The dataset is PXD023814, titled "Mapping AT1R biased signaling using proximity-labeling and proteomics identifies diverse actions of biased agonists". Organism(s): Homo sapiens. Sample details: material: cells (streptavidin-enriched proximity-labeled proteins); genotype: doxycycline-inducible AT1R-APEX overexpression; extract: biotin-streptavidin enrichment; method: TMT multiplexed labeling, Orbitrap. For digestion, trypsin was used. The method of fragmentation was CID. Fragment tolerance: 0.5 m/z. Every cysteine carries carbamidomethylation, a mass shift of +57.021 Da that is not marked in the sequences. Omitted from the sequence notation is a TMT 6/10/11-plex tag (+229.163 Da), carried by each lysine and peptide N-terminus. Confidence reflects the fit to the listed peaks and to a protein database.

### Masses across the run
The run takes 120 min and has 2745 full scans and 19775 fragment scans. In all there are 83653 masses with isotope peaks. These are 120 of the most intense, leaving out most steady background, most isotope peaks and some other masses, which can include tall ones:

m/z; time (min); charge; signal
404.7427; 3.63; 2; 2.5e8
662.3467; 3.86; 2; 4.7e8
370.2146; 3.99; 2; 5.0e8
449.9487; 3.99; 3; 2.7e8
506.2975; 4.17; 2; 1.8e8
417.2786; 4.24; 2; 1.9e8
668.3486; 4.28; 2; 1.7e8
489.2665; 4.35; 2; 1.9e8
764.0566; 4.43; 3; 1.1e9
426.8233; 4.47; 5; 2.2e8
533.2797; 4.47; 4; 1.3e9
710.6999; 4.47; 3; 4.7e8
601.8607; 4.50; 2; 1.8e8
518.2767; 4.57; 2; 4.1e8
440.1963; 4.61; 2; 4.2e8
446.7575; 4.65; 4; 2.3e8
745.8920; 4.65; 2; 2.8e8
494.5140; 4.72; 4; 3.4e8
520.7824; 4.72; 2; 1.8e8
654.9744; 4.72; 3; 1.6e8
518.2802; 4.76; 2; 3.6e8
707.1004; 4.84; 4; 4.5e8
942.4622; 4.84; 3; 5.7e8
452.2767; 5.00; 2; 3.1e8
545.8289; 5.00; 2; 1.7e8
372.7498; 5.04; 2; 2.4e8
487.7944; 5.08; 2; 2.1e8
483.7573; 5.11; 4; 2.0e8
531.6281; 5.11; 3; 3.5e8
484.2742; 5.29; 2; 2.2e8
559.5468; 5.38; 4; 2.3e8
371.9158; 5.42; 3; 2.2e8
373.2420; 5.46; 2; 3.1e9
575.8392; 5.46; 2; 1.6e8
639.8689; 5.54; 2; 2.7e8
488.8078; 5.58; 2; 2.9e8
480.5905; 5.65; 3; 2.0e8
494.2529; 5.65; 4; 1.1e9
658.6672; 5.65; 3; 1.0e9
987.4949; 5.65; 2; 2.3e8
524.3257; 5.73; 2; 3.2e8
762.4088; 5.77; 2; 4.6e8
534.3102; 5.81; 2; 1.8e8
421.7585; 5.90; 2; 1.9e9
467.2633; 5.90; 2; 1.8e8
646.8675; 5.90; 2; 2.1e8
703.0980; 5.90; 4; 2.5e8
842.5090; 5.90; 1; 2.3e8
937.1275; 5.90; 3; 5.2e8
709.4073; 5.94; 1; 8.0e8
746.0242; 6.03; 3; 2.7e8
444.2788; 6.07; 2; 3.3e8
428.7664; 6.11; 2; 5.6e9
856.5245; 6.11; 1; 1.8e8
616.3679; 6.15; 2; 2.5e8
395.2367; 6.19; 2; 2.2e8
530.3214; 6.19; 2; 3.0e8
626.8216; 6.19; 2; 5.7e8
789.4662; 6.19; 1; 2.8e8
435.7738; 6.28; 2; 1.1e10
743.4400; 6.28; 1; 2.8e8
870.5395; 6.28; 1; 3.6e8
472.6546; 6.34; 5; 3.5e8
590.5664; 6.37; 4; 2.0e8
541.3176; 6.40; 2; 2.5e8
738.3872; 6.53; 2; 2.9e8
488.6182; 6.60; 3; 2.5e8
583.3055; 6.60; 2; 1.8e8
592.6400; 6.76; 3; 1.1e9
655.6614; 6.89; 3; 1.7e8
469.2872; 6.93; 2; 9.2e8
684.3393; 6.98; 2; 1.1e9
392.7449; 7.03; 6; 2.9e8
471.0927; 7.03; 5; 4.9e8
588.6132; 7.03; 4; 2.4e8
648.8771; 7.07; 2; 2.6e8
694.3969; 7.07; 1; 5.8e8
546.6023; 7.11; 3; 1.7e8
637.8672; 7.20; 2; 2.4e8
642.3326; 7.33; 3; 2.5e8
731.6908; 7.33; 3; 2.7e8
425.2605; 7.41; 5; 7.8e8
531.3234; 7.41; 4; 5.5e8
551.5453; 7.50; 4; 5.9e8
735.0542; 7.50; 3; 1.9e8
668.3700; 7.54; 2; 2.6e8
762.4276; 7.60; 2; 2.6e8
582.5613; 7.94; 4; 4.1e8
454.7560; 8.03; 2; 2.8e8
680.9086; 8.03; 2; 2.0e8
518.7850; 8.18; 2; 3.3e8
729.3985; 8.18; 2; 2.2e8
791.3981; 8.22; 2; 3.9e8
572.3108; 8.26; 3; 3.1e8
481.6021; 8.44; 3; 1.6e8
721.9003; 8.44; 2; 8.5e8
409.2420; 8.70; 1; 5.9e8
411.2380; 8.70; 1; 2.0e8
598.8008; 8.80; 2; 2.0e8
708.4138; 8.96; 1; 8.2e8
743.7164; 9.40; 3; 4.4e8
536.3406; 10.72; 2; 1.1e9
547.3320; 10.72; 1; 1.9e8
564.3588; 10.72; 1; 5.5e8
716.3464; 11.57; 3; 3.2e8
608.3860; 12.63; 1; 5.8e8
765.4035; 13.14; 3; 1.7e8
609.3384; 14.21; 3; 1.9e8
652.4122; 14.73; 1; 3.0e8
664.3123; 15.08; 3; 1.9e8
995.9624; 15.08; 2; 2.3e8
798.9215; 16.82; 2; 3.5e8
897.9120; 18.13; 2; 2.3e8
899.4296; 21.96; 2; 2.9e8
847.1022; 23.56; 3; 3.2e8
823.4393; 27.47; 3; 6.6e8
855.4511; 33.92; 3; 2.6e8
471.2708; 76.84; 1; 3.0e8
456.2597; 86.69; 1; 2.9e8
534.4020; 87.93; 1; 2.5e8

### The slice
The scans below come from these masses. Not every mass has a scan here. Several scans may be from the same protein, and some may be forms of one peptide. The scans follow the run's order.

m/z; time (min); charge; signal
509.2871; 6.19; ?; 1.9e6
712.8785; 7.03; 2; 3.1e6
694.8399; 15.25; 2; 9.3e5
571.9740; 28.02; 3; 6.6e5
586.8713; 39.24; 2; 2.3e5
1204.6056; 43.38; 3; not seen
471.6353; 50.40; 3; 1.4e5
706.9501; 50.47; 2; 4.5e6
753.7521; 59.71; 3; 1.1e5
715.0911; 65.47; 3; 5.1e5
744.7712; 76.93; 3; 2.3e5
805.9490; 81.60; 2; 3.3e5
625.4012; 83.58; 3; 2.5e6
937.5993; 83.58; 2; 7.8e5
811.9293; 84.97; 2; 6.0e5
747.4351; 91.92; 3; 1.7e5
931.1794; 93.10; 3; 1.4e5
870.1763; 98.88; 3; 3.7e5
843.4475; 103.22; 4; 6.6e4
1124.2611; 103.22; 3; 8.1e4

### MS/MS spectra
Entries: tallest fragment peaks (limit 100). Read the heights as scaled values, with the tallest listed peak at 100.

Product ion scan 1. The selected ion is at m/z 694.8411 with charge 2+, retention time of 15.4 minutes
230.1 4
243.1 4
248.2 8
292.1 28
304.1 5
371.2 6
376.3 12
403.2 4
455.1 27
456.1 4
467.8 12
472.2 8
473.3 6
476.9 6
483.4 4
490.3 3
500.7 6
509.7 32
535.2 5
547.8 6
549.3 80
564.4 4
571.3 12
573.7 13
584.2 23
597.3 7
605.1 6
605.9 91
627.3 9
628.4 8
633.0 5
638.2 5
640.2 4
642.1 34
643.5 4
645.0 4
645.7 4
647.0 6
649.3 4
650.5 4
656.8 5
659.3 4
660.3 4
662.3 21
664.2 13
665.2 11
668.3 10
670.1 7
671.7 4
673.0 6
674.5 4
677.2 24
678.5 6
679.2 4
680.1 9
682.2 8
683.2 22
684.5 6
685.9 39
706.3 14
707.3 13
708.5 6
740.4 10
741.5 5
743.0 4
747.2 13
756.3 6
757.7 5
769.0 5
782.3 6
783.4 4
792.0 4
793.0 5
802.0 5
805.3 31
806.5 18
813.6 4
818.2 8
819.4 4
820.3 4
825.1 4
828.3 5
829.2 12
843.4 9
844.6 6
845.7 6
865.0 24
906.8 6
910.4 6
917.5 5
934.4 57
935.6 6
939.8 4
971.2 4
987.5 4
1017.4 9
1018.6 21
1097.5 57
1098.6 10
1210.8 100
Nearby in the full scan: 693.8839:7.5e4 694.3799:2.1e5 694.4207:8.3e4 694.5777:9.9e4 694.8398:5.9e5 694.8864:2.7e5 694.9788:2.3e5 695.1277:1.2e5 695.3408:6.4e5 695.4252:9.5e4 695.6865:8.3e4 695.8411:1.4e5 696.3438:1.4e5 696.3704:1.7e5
Peak assignments: 292.1: y2 +LC | 584.2: y4 +EY | 747.2: y5 +Y | 818.2: y6 +A | 472.2: b2 +QN | 571.3: b3 +V | 805.3: b5 +AY | 934.4: b6 +E | 1097.5: b7 +Y | 455.1: y3 or b2-NH3 | 685.9: precursor-H2O++ | 806.5: b5 isotope | 819.4: y6 isotope | 935.6: b6 isotope | 1098.6: b7 isotope
Peptide matches:
1. QNVAYEYLC [0.99]
From: Ras GTPase-activating-like protein IQGAP1 (IQGAP1, P46940)

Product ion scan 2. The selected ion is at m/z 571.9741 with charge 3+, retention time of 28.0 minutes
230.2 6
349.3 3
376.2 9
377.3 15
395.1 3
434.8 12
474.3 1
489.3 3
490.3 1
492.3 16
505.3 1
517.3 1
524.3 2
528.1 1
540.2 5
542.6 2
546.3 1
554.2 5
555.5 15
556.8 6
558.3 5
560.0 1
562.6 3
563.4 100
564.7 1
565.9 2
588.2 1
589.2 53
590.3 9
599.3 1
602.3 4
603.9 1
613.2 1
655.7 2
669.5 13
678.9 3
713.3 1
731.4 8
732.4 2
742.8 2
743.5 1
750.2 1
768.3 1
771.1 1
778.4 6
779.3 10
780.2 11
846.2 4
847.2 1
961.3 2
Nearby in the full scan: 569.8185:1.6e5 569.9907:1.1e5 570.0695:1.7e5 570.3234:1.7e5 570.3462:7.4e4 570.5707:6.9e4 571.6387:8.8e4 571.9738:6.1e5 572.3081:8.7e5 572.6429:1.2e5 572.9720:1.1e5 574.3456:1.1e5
Peak assignments: 376.2: y1 +K | 489.3: y2 +L | 602.3: y3 +L | 731.4: y4 +E | 563.4: y8++ | 669.5: y10++ +PD | 377.3: b1 +F | 589.2: b3 +PD | 434.8: b6++ +AGE(na) | 492.3: b7++ +D | 556.8: b8++ +E | 554.2: y8-H2O++ | 349.3: a1 | 565.9: precursor-H2O+++ | 590.3: b3 isotope | 732.4: y4 isotope
Peptide matches:
1. FPDAGEDELLK + a sodium ion in place of a proton (+21.982 Da) (site open) [0.90]
From: Ras GTPase-activating-like protein IQGAP1 (IQGAP1, P46940)

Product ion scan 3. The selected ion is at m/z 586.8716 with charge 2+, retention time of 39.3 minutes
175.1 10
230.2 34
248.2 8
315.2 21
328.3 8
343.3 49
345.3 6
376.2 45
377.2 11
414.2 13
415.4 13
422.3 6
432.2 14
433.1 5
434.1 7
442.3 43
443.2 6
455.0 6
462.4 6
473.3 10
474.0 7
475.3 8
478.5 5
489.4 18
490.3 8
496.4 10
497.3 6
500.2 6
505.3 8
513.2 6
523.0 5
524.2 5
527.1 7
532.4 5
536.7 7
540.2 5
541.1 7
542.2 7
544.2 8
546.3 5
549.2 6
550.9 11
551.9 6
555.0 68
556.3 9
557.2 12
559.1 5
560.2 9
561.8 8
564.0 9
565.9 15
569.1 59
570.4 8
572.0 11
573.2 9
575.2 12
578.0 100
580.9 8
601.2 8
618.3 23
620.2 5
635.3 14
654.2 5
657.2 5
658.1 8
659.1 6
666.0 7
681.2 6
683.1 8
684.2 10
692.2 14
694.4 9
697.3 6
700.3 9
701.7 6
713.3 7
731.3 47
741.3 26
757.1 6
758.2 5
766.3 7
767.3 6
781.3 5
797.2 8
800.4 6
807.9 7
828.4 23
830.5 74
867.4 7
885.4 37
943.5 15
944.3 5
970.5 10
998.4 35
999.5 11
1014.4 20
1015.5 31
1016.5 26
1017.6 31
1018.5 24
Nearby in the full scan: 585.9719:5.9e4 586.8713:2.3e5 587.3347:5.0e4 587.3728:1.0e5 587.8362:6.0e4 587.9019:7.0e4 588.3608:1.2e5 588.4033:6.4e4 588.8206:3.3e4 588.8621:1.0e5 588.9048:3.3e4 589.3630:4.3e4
Peak assignments: 175.1: y1 +R | 345.3: y3 +GL | 432.2: y4 +S | 618.3: y5 +W | 731.3: y6 +L | 830.5: y7 +V | 343.3: b1 +L | 442.3: b2 +V | 555.0: b3 +L | 741.3: b4 +W | 828.4: b5 +S | 885.4: b6 +G | 998.4: b7 +L | 601.2: y5-NH3 | 867.4: b6-H2O | 315.2: a1 | 414.2: a2 | 578.0: precursor-H2O++ | 433.1: y4 isotope | 443.2: b2 isotope | 999.5: b7 isotope
Peptide matches:
1. LVLWSGLR [0.99]
From: Protein smoothened (SMO, Q99835)

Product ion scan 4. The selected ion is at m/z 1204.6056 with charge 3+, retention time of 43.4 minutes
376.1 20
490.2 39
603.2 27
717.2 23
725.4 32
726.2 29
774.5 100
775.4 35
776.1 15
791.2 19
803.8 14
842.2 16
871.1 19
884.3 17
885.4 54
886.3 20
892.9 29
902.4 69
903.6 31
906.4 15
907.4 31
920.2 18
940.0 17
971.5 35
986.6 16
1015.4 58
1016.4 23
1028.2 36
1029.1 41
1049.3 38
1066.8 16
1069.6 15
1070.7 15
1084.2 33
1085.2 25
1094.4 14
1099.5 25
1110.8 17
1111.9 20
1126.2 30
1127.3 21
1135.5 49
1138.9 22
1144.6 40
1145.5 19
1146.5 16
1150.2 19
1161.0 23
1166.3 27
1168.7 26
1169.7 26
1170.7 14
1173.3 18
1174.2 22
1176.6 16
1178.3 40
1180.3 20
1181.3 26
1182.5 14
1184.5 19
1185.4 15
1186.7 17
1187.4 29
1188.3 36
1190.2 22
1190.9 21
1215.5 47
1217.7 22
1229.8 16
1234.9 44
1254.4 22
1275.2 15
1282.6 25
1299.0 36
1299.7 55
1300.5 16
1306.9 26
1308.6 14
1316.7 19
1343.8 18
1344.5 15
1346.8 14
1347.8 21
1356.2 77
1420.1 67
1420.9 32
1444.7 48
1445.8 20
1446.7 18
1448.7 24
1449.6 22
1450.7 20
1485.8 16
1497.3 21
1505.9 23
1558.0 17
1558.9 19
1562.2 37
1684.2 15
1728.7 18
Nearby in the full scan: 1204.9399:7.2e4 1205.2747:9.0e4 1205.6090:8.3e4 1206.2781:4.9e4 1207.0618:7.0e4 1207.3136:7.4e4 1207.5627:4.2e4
Peak assignments: 376.1: y1 +K | 490.2: y2 +N | 603.2: y3 +I | 774.5: y5 +GN | 902.4: y6 +Q | 1015.4: y7 +I | 1144.6: y8 +E | 1215.5: y9 +A | 1343.8: y10 +Q | 1444.7: y11 +T | 1217.7: y19++ | 1282.6: y20++ +E | 1049.3: b7 | 725.4: b10++ +ERD | 842.2: b12++ +AY | 907.4: b13++ +E | 971.5: b14++ +E | 1028.2: b15++ +L | 1135.5: b17++ +LT | 1234.9: b19++ +QA | 1299.0: b20++ +E | 1420.1: b22++ +IQ | 1562.2: b25++ +GNI | 885.4: y6-NH3 | 1190.2: b18-H2O++ | 1346.8: y21++ or b21-H2O++ | 775.4: y5 isotope | 886.3: y6-NH3 isotope | 903.6: y6 isotope | 1016.4: y7 isotope | 1145.5: y8 isotope | 1445.8: y11 isotope
Peptide matches:
1. NSCISEEERDAYEELLTQAEIQGNINK [0.99]
From: Ras GTPase-activating-like protein IQGAP2 (IQGAP2, Q13576)

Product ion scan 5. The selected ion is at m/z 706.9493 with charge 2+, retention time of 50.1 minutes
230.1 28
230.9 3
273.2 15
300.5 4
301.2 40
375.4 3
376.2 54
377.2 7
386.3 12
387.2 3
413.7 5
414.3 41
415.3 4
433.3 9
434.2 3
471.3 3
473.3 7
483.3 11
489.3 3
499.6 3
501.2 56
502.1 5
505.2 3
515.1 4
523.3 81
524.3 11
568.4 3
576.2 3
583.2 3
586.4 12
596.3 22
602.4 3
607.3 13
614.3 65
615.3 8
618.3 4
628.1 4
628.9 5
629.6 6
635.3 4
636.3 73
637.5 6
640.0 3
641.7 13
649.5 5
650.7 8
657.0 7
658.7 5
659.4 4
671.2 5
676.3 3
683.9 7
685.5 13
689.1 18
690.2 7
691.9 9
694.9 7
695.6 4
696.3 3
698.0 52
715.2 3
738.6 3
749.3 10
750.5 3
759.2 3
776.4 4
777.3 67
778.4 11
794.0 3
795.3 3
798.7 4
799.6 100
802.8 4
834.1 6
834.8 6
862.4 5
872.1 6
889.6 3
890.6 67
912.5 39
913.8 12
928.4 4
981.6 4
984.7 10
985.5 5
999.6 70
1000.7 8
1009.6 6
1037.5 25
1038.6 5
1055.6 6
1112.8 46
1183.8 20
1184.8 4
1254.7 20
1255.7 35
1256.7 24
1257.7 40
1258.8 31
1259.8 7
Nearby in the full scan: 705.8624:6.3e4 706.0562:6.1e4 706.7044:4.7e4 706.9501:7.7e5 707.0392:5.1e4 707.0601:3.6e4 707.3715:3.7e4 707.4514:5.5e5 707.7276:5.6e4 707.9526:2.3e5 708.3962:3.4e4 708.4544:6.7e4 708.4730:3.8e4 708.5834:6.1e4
Peak assignments: 376.2: y1 +K | 523.3: y2 +F | 636.3: y3 +L | 799.6: y4 +Y | 912.5: y5 +L | 999.6: y6 +S | 1112.8: y7 +L | 301.2: b1 +A | 414.3: b2 +L | 501.2: b3 +S | 614.3: b4 +L | 777.3: b5 +Y | 890.6: b6 +L | 1037.5: b7 +F | 981.6: y6-H2O | 483.3: b3-H2O | 596.3: b4-H2O | 273.2: a1 | 386.3: a2 | 473.3: a3 | 586.4: a4 | 1009.6: a7 | 698.0: precursor-H2O++ | 377.2: y1 isotope | 415.3: b2 isotope | 502.1: b3 isotope | 524.3: y2 isotope | 615.3: b4 isotope | 637.5: y3 isotope | 778.4: b5 isotope | 1000.7: y6 isotope | 1038.6: b7 isotope
Peptide matches:
1. ALSLYLFK [0.99]
From: Ras GTPase-activating-like protein IQGAP1 (IQGAP1, P46940) (or a close relative)

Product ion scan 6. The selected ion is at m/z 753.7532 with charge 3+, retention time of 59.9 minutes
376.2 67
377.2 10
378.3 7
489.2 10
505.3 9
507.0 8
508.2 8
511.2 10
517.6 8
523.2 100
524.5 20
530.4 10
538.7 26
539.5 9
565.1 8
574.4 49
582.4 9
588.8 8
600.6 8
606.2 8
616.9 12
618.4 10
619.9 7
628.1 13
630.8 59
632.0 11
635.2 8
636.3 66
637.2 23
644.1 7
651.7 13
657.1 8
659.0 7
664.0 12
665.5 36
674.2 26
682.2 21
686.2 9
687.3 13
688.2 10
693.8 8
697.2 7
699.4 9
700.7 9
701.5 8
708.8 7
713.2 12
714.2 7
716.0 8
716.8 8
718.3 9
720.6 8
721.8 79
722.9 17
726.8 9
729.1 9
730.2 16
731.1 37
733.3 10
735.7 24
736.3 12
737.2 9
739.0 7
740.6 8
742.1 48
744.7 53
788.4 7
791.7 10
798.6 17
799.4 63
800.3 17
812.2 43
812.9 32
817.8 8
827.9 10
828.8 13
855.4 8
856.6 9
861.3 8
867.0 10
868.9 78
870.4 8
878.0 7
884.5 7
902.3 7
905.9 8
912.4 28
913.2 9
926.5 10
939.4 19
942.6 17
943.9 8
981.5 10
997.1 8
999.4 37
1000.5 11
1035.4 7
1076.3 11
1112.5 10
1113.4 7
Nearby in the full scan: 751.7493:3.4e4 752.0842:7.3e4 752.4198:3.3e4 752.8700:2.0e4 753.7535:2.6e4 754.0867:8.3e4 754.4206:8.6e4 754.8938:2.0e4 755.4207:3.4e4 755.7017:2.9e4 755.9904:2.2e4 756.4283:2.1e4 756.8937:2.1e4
Compared with scan 5, the neutral mass is about 846.35 Da heavier. Shared peaks include scan 5's y1, y2, y3, y4, y5, y6 and y7.
Peak assignments: 376.2: y1 +K | 523.2: y2 +F | 636.3: y3 +L | 799.4: y4 +Y | 912.4: y5 +L | 999.4: y6 +S | 1112.5: y7 +L | 939.4: b5 | 1076.3: b6 +H | 538.7: b6++ | 574.4: b7++ +A | 630.8: b8++ +L | 674.2: b9++ +S | 731.1: b10++ +L | 812.2: b11++ +Y | 868.9: b12++ +L | 942.6: b13++ +F | 505.3: y2-H2O | 981.5: y6-H2O | 665.5: b9-H2O++ | 721.8: b10-H2O++ | 377.2: y1 isotope | 637.2: y3 isotope | 800.3: y4 isotope | 913.2: y5 isotope | 1000.5: y6 isotope | 1113.4: y7 isotope
Peptide matches:
1. CIYCIHALSLYLFK [0.99]
From: Ras GTPase-activating-like protein IQGAP1 (IQGAP1, P46940)

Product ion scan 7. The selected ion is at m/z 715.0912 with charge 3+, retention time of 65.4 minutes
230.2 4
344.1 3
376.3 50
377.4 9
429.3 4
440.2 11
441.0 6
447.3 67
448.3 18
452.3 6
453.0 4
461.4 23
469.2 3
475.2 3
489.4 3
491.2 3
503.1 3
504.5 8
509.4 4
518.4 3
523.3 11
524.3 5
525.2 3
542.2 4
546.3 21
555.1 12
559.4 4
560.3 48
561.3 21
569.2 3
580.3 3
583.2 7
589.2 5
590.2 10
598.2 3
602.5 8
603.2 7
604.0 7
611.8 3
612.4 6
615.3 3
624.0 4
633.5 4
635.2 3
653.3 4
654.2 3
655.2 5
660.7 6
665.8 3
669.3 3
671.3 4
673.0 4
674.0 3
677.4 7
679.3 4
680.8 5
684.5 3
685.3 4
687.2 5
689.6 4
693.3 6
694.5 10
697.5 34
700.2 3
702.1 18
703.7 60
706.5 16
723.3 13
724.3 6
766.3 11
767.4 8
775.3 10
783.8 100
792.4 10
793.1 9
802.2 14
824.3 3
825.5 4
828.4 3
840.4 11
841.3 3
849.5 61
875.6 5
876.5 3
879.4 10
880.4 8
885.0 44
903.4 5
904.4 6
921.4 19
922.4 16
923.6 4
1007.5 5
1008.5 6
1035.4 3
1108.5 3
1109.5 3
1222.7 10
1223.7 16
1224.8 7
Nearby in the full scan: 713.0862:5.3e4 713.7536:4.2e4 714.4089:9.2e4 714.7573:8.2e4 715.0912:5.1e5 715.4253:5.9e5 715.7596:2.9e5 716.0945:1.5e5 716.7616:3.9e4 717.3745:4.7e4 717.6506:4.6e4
Peak assignments: 376.3: y1 +K | 447.3: y2 +A | 560.3: y3 +L | 723.3: y4 +Y | 921.4: y6 +PT | 461.4: y6++ | 518.4: y7++ +N | 653.3: b3 +LFY | 766.3: b4 +L | 879.4: b5 +L | 440.2: b5++ | 1007.5: b6 +Q | 1108.5: b7 +T | 555.1: b7++ | 1222.7: b8 +N | 611.8: b8++ | 792.4: b11++ +PTY | 849.5: b12++ +L | 885.0: b13++ +A | 377.4: y1 isotope | 448.3: y2 isotope | 561.3: y3 isotope | 724.3: y4 isotope
Peptide matches:
1. LFYLLQTNPTYLAK [0.99]
From: Ras GTPase-activating-like protein IQGAP1 (IQGAP1, P46940)

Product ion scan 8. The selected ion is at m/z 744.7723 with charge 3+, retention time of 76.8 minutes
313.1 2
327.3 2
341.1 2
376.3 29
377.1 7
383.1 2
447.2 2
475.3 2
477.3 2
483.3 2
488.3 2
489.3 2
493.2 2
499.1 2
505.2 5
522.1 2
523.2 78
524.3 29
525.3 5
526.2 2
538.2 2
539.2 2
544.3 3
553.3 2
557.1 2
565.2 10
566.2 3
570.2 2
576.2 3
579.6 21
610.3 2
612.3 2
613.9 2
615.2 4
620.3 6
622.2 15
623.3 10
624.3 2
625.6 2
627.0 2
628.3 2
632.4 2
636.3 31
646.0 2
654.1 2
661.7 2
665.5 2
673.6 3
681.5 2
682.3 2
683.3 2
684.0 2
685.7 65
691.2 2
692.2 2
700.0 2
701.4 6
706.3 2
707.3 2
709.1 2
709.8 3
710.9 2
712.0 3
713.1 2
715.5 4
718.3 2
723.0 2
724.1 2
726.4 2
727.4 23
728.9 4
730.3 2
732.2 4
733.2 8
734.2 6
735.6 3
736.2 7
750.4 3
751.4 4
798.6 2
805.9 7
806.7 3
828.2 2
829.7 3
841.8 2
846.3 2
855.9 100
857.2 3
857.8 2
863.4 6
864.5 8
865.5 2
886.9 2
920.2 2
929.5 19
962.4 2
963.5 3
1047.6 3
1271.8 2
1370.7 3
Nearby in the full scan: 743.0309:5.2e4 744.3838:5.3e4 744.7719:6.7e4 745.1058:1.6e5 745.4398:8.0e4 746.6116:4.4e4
Peak assignments: 376.3: y1 +K | 523.2: y2 +F | 622.2: y3 +V | 750.4: y4 +Q | 863.4: y5 +L | 673.6: y10++ | 565.2: b3 +MGF | 579.6: b10++ | 636.3: b11++ +L | 685.7: b12++ +V | 805.9: b14++ +LQ | 855.9: b15++ +V | 929.5: b16++ +F | 505.2: y2-H2O | 733.2: y4-NH3 or b13-H2O++ | 377.1: y1 isotope | 524.3: y2 isotope | 566.2: b3 isotope
Peptide matches:
1. MGFPPGAAQALVLQVFK [0.99]
From: NudC domain-containing protein 3 (NUDCD3, Q8IVD9)

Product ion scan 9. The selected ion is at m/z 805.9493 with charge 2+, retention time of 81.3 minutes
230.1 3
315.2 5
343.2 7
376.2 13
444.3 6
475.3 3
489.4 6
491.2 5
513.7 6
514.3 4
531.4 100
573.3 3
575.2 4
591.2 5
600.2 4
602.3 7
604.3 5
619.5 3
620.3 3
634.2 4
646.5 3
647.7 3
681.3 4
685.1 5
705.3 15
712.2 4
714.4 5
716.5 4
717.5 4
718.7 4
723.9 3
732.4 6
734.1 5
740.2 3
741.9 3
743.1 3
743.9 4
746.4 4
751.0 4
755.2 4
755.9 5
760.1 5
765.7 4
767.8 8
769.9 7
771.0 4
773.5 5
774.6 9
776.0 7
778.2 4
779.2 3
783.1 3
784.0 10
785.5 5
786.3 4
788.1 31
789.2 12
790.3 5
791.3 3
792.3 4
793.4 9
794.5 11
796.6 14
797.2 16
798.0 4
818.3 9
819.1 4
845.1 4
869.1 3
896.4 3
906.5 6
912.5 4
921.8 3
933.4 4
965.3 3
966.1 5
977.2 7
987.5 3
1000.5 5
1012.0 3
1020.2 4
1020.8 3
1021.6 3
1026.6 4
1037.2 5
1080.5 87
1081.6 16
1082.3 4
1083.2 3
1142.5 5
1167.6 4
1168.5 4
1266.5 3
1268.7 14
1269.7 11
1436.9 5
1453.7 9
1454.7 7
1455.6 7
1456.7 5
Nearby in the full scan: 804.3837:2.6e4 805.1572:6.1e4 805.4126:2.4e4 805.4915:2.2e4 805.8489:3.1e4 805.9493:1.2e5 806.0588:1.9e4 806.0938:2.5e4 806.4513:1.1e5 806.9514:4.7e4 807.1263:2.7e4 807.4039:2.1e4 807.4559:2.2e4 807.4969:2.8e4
Peak assignments: 531.4: y4 | 793.4: y6 +FD | 906.5: y7 +I | 1167.6: y9 +FN | 1268.7: y10 +T | 343.2: b1 +L | 444.3: b2 +T | 705.3: b4 +FN | 818.3: b5 +I | 1080.5: b7 +FD | 514.3: y4-NH3 | 573.3: b3-H2O | 315.2: a1 | 797.2: precursor-H2O++ | 819.1: b5 isotope | 1081.6: b7 isotope | 1269.7: y10 isotope
Peptide matches:
1. LTFNIFDWLGR [0.99]
From: Equilibrative nucleoside transporter 1 (SLC29A1, Q99808)

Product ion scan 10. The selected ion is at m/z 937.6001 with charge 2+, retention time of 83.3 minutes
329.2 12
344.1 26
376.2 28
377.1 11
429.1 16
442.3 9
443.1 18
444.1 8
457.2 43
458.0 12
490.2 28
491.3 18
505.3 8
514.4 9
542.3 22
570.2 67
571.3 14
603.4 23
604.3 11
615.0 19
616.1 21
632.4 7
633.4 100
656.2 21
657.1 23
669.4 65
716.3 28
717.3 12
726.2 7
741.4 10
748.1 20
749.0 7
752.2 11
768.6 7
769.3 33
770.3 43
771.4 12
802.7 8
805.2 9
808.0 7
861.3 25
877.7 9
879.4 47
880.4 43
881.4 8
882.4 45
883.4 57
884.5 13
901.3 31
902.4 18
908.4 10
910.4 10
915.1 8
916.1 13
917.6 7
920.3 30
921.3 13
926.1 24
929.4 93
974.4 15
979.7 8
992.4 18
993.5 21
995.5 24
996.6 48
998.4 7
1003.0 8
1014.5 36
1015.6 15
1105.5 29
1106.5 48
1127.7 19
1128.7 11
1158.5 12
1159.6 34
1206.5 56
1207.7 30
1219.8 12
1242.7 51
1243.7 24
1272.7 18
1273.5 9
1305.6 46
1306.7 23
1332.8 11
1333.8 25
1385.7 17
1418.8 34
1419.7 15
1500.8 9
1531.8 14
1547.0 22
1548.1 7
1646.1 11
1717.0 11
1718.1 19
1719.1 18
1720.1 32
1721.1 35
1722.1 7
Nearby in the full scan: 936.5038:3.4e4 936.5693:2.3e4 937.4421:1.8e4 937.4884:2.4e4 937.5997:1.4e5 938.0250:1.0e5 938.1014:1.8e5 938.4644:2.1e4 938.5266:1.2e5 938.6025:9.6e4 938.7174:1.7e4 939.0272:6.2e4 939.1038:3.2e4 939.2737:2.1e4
Peak assignments: 376.2: y1 +K | 490.2: y2 +N | 603.4: y3 +L | 716.3: y4 +L | 879.4: y5 +Y | 992.4: y6 +I | 1105.5: y7 +L | 1332.8: y9 +NL | 329.2: b1 +V | 443.1: b2 +N | 542.3: b3 +V | 656.2: b4 +N | 769.3: b5 +L | 882.4: b6 +L | 995.5: b7 +I | 1158.5: b8 +Y | 752.2: b5-NH3 | 514.4: a3 | 741.4: a5 | 929.4: precursor-NH3++ | 604.3: y3 isotope | 717.3: y4 isotope
Peptide matches:
1. VNVNLLIYLLNK [0.99]
From: Ras GTPase-activating-like protein IQGAP2 (IQGAP2, Q13576)

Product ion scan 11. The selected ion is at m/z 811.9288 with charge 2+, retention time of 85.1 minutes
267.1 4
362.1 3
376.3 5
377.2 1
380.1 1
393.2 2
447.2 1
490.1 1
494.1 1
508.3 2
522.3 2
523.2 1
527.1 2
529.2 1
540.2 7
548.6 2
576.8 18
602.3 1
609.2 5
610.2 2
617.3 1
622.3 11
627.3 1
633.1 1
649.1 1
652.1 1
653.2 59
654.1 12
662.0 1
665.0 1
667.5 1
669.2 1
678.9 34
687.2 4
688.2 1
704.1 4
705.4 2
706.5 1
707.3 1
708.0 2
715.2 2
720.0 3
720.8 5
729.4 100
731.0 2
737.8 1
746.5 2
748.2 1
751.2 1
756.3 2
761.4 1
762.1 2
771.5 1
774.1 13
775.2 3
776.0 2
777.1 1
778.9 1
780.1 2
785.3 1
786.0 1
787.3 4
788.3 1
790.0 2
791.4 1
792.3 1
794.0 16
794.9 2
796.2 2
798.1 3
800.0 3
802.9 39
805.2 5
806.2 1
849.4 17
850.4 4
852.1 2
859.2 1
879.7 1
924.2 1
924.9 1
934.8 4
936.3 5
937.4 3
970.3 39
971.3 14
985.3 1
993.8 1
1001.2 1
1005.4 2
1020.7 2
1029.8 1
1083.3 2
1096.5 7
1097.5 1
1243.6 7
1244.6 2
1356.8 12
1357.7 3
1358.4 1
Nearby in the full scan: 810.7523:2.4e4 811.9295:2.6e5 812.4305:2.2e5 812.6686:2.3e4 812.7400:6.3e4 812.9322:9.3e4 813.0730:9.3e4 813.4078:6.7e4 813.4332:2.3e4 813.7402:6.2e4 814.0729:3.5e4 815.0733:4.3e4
Peak assignments: 267.1: y2 +TF | 687.2: y5 +CFL | 774.1: y6 +S | 970.3: y8 +PV | 540.2: b2 +YF | 653.2: b3 +I | 849.4: b5 +PV | 1096.5: b7 +SC | 1243.6: b8 +F | 1356.8: b9 +L | 362.1: y3-H2O | 522.3: b2-H2O | 802.9: precursor-H2O++ | 654.1: b3 isotope | 688.2: y5 isotope | 775.2: y6 isotope | 850.4: b5 isotope | 971.3: y8 isotope | 1097.5: b7 isotope | 1244.6: b8 isotope | 1357.7: b9 isotope
Peptide matches:
1. YFIPVSCFLTF [0.99]
From: Equilibrative nucleoside transporter 1 (SLC29A1, Q99808)

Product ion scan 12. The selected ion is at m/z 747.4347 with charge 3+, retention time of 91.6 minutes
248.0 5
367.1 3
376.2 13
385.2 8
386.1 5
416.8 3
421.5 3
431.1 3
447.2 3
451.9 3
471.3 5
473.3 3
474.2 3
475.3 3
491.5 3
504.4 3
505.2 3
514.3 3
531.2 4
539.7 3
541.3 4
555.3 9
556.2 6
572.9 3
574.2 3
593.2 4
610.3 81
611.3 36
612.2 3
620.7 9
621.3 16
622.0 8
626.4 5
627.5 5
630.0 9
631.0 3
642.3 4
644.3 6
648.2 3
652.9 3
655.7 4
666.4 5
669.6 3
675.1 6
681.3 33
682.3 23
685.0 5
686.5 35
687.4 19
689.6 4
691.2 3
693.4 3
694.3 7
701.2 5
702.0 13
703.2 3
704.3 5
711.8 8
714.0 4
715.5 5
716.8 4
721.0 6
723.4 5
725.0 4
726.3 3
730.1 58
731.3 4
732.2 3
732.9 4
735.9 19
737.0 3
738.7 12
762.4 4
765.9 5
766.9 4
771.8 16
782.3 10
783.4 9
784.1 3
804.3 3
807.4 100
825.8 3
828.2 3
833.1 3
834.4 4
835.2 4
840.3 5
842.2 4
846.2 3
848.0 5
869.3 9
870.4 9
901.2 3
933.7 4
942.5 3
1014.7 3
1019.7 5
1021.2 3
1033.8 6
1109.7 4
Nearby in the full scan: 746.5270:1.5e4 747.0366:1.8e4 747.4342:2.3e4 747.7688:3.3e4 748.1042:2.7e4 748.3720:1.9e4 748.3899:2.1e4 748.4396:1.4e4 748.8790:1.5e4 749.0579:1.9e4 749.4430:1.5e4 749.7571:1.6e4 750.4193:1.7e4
Peak assignments: 385.2: y3 +PIR | 610.3: y5 +PQ | 681.3: y6 +A | 782.3: y7 +T | 869.3: y8 +S | 531.2: b3 +SDV | 644.3: b4 +L | 630.0: b10++ | 686.5: b11++ +L | 730.1: b12++ +S | 555.3: b9-H2O++ | 620.7: b10-H2O++ | 771.8: b13-H2O++ or b13-NH3++ | 611.3: y5 isotope
Peptide matches:
1. SDVLVVVVSMLSTAPQPIR [0.99]
From: ADP-ribosylation factor-binding protein GGA1 (GGA1, Q9UJY5)

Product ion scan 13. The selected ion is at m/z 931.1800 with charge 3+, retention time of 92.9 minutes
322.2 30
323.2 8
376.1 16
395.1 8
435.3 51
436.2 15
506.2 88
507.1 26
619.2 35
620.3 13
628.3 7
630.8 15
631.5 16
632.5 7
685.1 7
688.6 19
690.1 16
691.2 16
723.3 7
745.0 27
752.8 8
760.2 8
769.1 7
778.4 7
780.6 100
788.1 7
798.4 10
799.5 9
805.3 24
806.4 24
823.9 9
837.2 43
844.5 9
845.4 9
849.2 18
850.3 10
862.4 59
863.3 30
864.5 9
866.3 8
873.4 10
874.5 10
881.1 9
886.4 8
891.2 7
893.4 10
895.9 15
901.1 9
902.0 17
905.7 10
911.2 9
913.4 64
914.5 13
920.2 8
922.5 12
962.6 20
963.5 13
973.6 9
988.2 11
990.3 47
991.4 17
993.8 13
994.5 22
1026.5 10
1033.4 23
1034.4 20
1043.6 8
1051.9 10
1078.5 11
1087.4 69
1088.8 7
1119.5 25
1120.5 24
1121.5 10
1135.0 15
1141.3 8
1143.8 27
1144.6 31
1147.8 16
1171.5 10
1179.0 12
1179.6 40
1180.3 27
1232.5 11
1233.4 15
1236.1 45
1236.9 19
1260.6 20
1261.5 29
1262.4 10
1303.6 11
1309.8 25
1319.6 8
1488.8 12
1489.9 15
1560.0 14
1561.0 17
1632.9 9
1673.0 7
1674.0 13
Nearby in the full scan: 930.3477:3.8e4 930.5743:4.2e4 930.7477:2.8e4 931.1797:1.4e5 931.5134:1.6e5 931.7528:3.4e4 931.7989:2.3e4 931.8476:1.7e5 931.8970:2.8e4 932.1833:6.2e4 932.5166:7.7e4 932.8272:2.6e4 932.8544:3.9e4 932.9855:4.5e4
Peak assignments: 322.2: y2 +FR | 435.3: y3 +L | 506.2: y4 +A | 619.2: y5 +L | 805.3: y7 +DA | 862.4: y8 +G | 990.3: y9 +Q | 1119.5: y10 +E | 1232.5: y11 +L | 1303.6: y12 +A | 691.2: b4 | 778.4: b5 +S | 849.2: b6 +A | 962.6: b7 +L | 1033.4: b8 +A | 1260.6: b10 +NI | 1488.8: b12 +DL | 745.0: b12++ | 1560.0: b13 +A | 780.6: b13++ | 1673.0: b14 +L | 837.2: b14++ | 1087.4: b19++ | 1143.8: b20++ +L | 1179.6: b21++ +A | 1236.1: b22++ +L | 845.4: y8-NH3 | 436.2: y3 isotope | 507.1: y4 isotope | 620.3: y5 isotope | 850.3: b6 isotope | 863.3: y8 isotope | 963.5: b7 isotope | 991.4: y9 isotope
Peptide matches:
1. VNTFSALANIDLALEQGDALALFR [0.99]
From: Ras GTPase-activating-like protein IQGAP1 (IQGAP1, P46940)

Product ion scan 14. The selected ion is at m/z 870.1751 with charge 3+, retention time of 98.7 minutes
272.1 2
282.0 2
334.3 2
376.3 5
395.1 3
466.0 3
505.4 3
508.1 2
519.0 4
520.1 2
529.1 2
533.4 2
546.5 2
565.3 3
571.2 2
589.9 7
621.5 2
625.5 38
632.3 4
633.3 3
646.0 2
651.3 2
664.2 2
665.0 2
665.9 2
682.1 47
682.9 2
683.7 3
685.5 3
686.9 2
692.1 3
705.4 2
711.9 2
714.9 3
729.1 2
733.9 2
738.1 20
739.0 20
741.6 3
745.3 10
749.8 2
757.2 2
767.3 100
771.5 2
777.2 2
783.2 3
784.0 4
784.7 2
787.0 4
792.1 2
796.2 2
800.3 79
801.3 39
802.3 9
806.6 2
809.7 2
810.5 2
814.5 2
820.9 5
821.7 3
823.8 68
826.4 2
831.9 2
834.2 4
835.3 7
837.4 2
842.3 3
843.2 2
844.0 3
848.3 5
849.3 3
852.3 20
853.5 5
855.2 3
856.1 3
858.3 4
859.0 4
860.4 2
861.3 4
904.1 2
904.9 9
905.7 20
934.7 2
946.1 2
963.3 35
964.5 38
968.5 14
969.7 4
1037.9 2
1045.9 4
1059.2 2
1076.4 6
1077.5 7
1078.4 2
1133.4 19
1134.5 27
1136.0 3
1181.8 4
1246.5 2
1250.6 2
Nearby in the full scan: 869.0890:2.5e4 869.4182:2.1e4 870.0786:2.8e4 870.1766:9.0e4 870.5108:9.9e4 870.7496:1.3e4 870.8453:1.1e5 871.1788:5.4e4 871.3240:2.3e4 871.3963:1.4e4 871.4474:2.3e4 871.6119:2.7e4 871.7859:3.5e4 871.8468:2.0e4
Peak assignments: 632.3: y5 | 800.3: y7 +PA | 963.3: y8 +Y | 1076.4: y9 +L | 1133.4: y10 +G | 1246.5: y11 +L | 820.9: y15++ | 529.1: b3 +LGE | 968.5: b8 | 625.5: b11++ +PLA | 682.1: b12++ +L | 738.1: b13++ +L | 767.3: b14++ +G | 823.8: b15++ +L | 904.9: b16++ +Y | 837.4: b7-H2O | 801.3: y7 isotope | 969.7: b8 isotope
Peptide matches:
1. LGEVGVALPLALLGLYPALCSPR [0.99]
From: Proline-rich transmembrane protein 4 (PRRT4, C9JH25)

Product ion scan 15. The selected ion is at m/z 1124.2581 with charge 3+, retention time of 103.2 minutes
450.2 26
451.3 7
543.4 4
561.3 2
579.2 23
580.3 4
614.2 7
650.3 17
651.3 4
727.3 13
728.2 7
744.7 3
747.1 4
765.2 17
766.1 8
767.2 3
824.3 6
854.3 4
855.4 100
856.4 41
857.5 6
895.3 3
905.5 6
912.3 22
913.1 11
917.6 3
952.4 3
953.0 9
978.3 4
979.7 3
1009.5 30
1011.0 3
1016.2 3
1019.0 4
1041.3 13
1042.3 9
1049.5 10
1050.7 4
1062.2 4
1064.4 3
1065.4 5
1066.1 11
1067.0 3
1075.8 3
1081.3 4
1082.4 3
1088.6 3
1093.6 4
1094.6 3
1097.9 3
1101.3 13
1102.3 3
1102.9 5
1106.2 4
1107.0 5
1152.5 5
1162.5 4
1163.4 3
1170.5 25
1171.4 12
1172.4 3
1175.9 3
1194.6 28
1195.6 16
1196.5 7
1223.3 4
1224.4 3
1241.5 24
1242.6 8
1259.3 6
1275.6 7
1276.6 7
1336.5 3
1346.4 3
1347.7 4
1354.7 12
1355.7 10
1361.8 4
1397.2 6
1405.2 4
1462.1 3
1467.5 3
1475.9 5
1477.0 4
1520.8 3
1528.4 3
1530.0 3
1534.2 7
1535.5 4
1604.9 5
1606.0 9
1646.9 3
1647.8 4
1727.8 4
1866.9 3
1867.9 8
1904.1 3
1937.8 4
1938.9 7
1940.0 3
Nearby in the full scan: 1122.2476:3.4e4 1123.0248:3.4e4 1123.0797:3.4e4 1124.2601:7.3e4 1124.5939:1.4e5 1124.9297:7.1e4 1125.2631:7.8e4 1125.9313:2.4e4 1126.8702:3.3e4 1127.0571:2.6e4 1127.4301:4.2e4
Peak assignments: 450.2: y3 +FQR | 579.2: y4 +E | 650.3: y5 +A | 765.2: y6 +D | 912.3: y7 +F | 1041.3: y8 +E | 1170.5: y9 +E | 1241.5: y10 +A | 1354.7: y11 +L | 1467.5: y12 +I | 543.4: b3 +LAE | 614.2: b4 +A | 727.3: b5 +L | 855.4: b6 +Q | 1194.6: b9 +PEL | 1646.9: b13 | 1904.1: b16 +GEA | 953.0: b16++ | 1009.5: b17++ +I | 1066.1: b18++ +L | 1101.3: b19++ +A | 561.3: y4-H2O | 895.3: y7-NH3 | 1336.5: y11-H2O | 1064.4: b8-NH3 | 451.3: y3 isotope | 580.3: y4 isotope | 651.3: y5 isotope | 728.2: b5 isotope | 766.1: y6 isotope | 856.4: b6 isotope | 913.1: y7 isotope | 1042.3: y8 isotope | 1171.4: y9 isotope | 1195.6: b9 isotope | 1242.6: y10 isotope | 1355.7: y11 isotope | 1647.8: b13 isotope
Peptide matches:
1. LAEALQPELPLELGEAILAEEFDAEFQR [0.99]
From: Protein adenylyltransferase SelO, mitochondrial (SELENOO, Q9BVL4)

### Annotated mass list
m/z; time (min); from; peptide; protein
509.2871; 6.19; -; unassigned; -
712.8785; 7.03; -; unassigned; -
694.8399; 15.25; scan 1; QNVAYEYLC; IQGAP1
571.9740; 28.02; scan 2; FPDAGEDELLK, carrying a sodium ion in place of a proton (+21.982 Da) at an undetermined site; IQGAP1
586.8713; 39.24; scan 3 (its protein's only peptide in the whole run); LVLWSGLR; SMO (rests on one peptide)
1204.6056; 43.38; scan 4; NSCISEEERDAYEELLTQAEIQGNINK; IQGAP2
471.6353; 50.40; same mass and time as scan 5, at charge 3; ALSLYLFK; IQGAP1 (or a close relative)
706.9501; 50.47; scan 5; ALSLYLFK; IQGAP1 (or a close relative)
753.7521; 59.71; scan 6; CIYCIHALSLYLFK; IQGAP1
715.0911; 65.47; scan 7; LFYLLQTNPTYLAK; IQGAP1
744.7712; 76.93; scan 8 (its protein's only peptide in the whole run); MGFPPGAAQALVLQVFK; NUDCD3 (rests on one peptide)
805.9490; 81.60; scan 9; LTFNIFDWLGR; SLC29A1
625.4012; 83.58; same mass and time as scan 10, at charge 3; VNVNLLIYLLNK; IQGAP2
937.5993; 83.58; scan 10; VNVNLLIYLLNK; IQGAP2
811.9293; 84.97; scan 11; YFIPVSCFLTF; SLC29A1
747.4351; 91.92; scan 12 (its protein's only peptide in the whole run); SDVLVVVVSMLSTAPQPIR; GGA1 (rests on one peptide)
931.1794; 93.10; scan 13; VNTFSALANIDLALEQGDALALFR; IQGAP1
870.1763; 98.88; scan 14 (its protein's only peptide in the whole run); LGEVGVALPLALLGLYPALCSPR; PRRT4 (rests on one peptide)
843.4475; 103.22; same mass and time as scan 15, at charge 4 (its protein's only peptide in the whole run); LAEALQPELPLELGEAILAEEFDAEFQR; SELENOO (rests on one peptide)
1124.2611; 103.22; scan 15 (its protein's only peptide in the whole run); LAEALQPELPLELGEAILAEEFDAEFQR; SELENOO (rests on one peptide)

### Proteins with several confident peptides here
- Scans 1, 2, 5, 6, 7 and 13: 6 peptides of Ras GTPase-activating-like protein IQGAP1 (IQGAP1, P46940). These scans cover residues 37-45, 148-161, 303-326, 975-988 and 1175-1185 of its 1657 residues. 1 of the peptides could also come from a close relative.
- Scans 4 and 10: 2 peptides of Ras GTPase-activating-like protein IQGAP2 (IQGAP2, Q13576). These scans cover residues 274-300 and 1559-1570 of its 1575 residues.
- Scans 9 and 11: 2 peptides of Equilibrative nucleoside transporter 1 (SLC29A1, Q99808). These scans cover residues 327-345 of its 456 residues.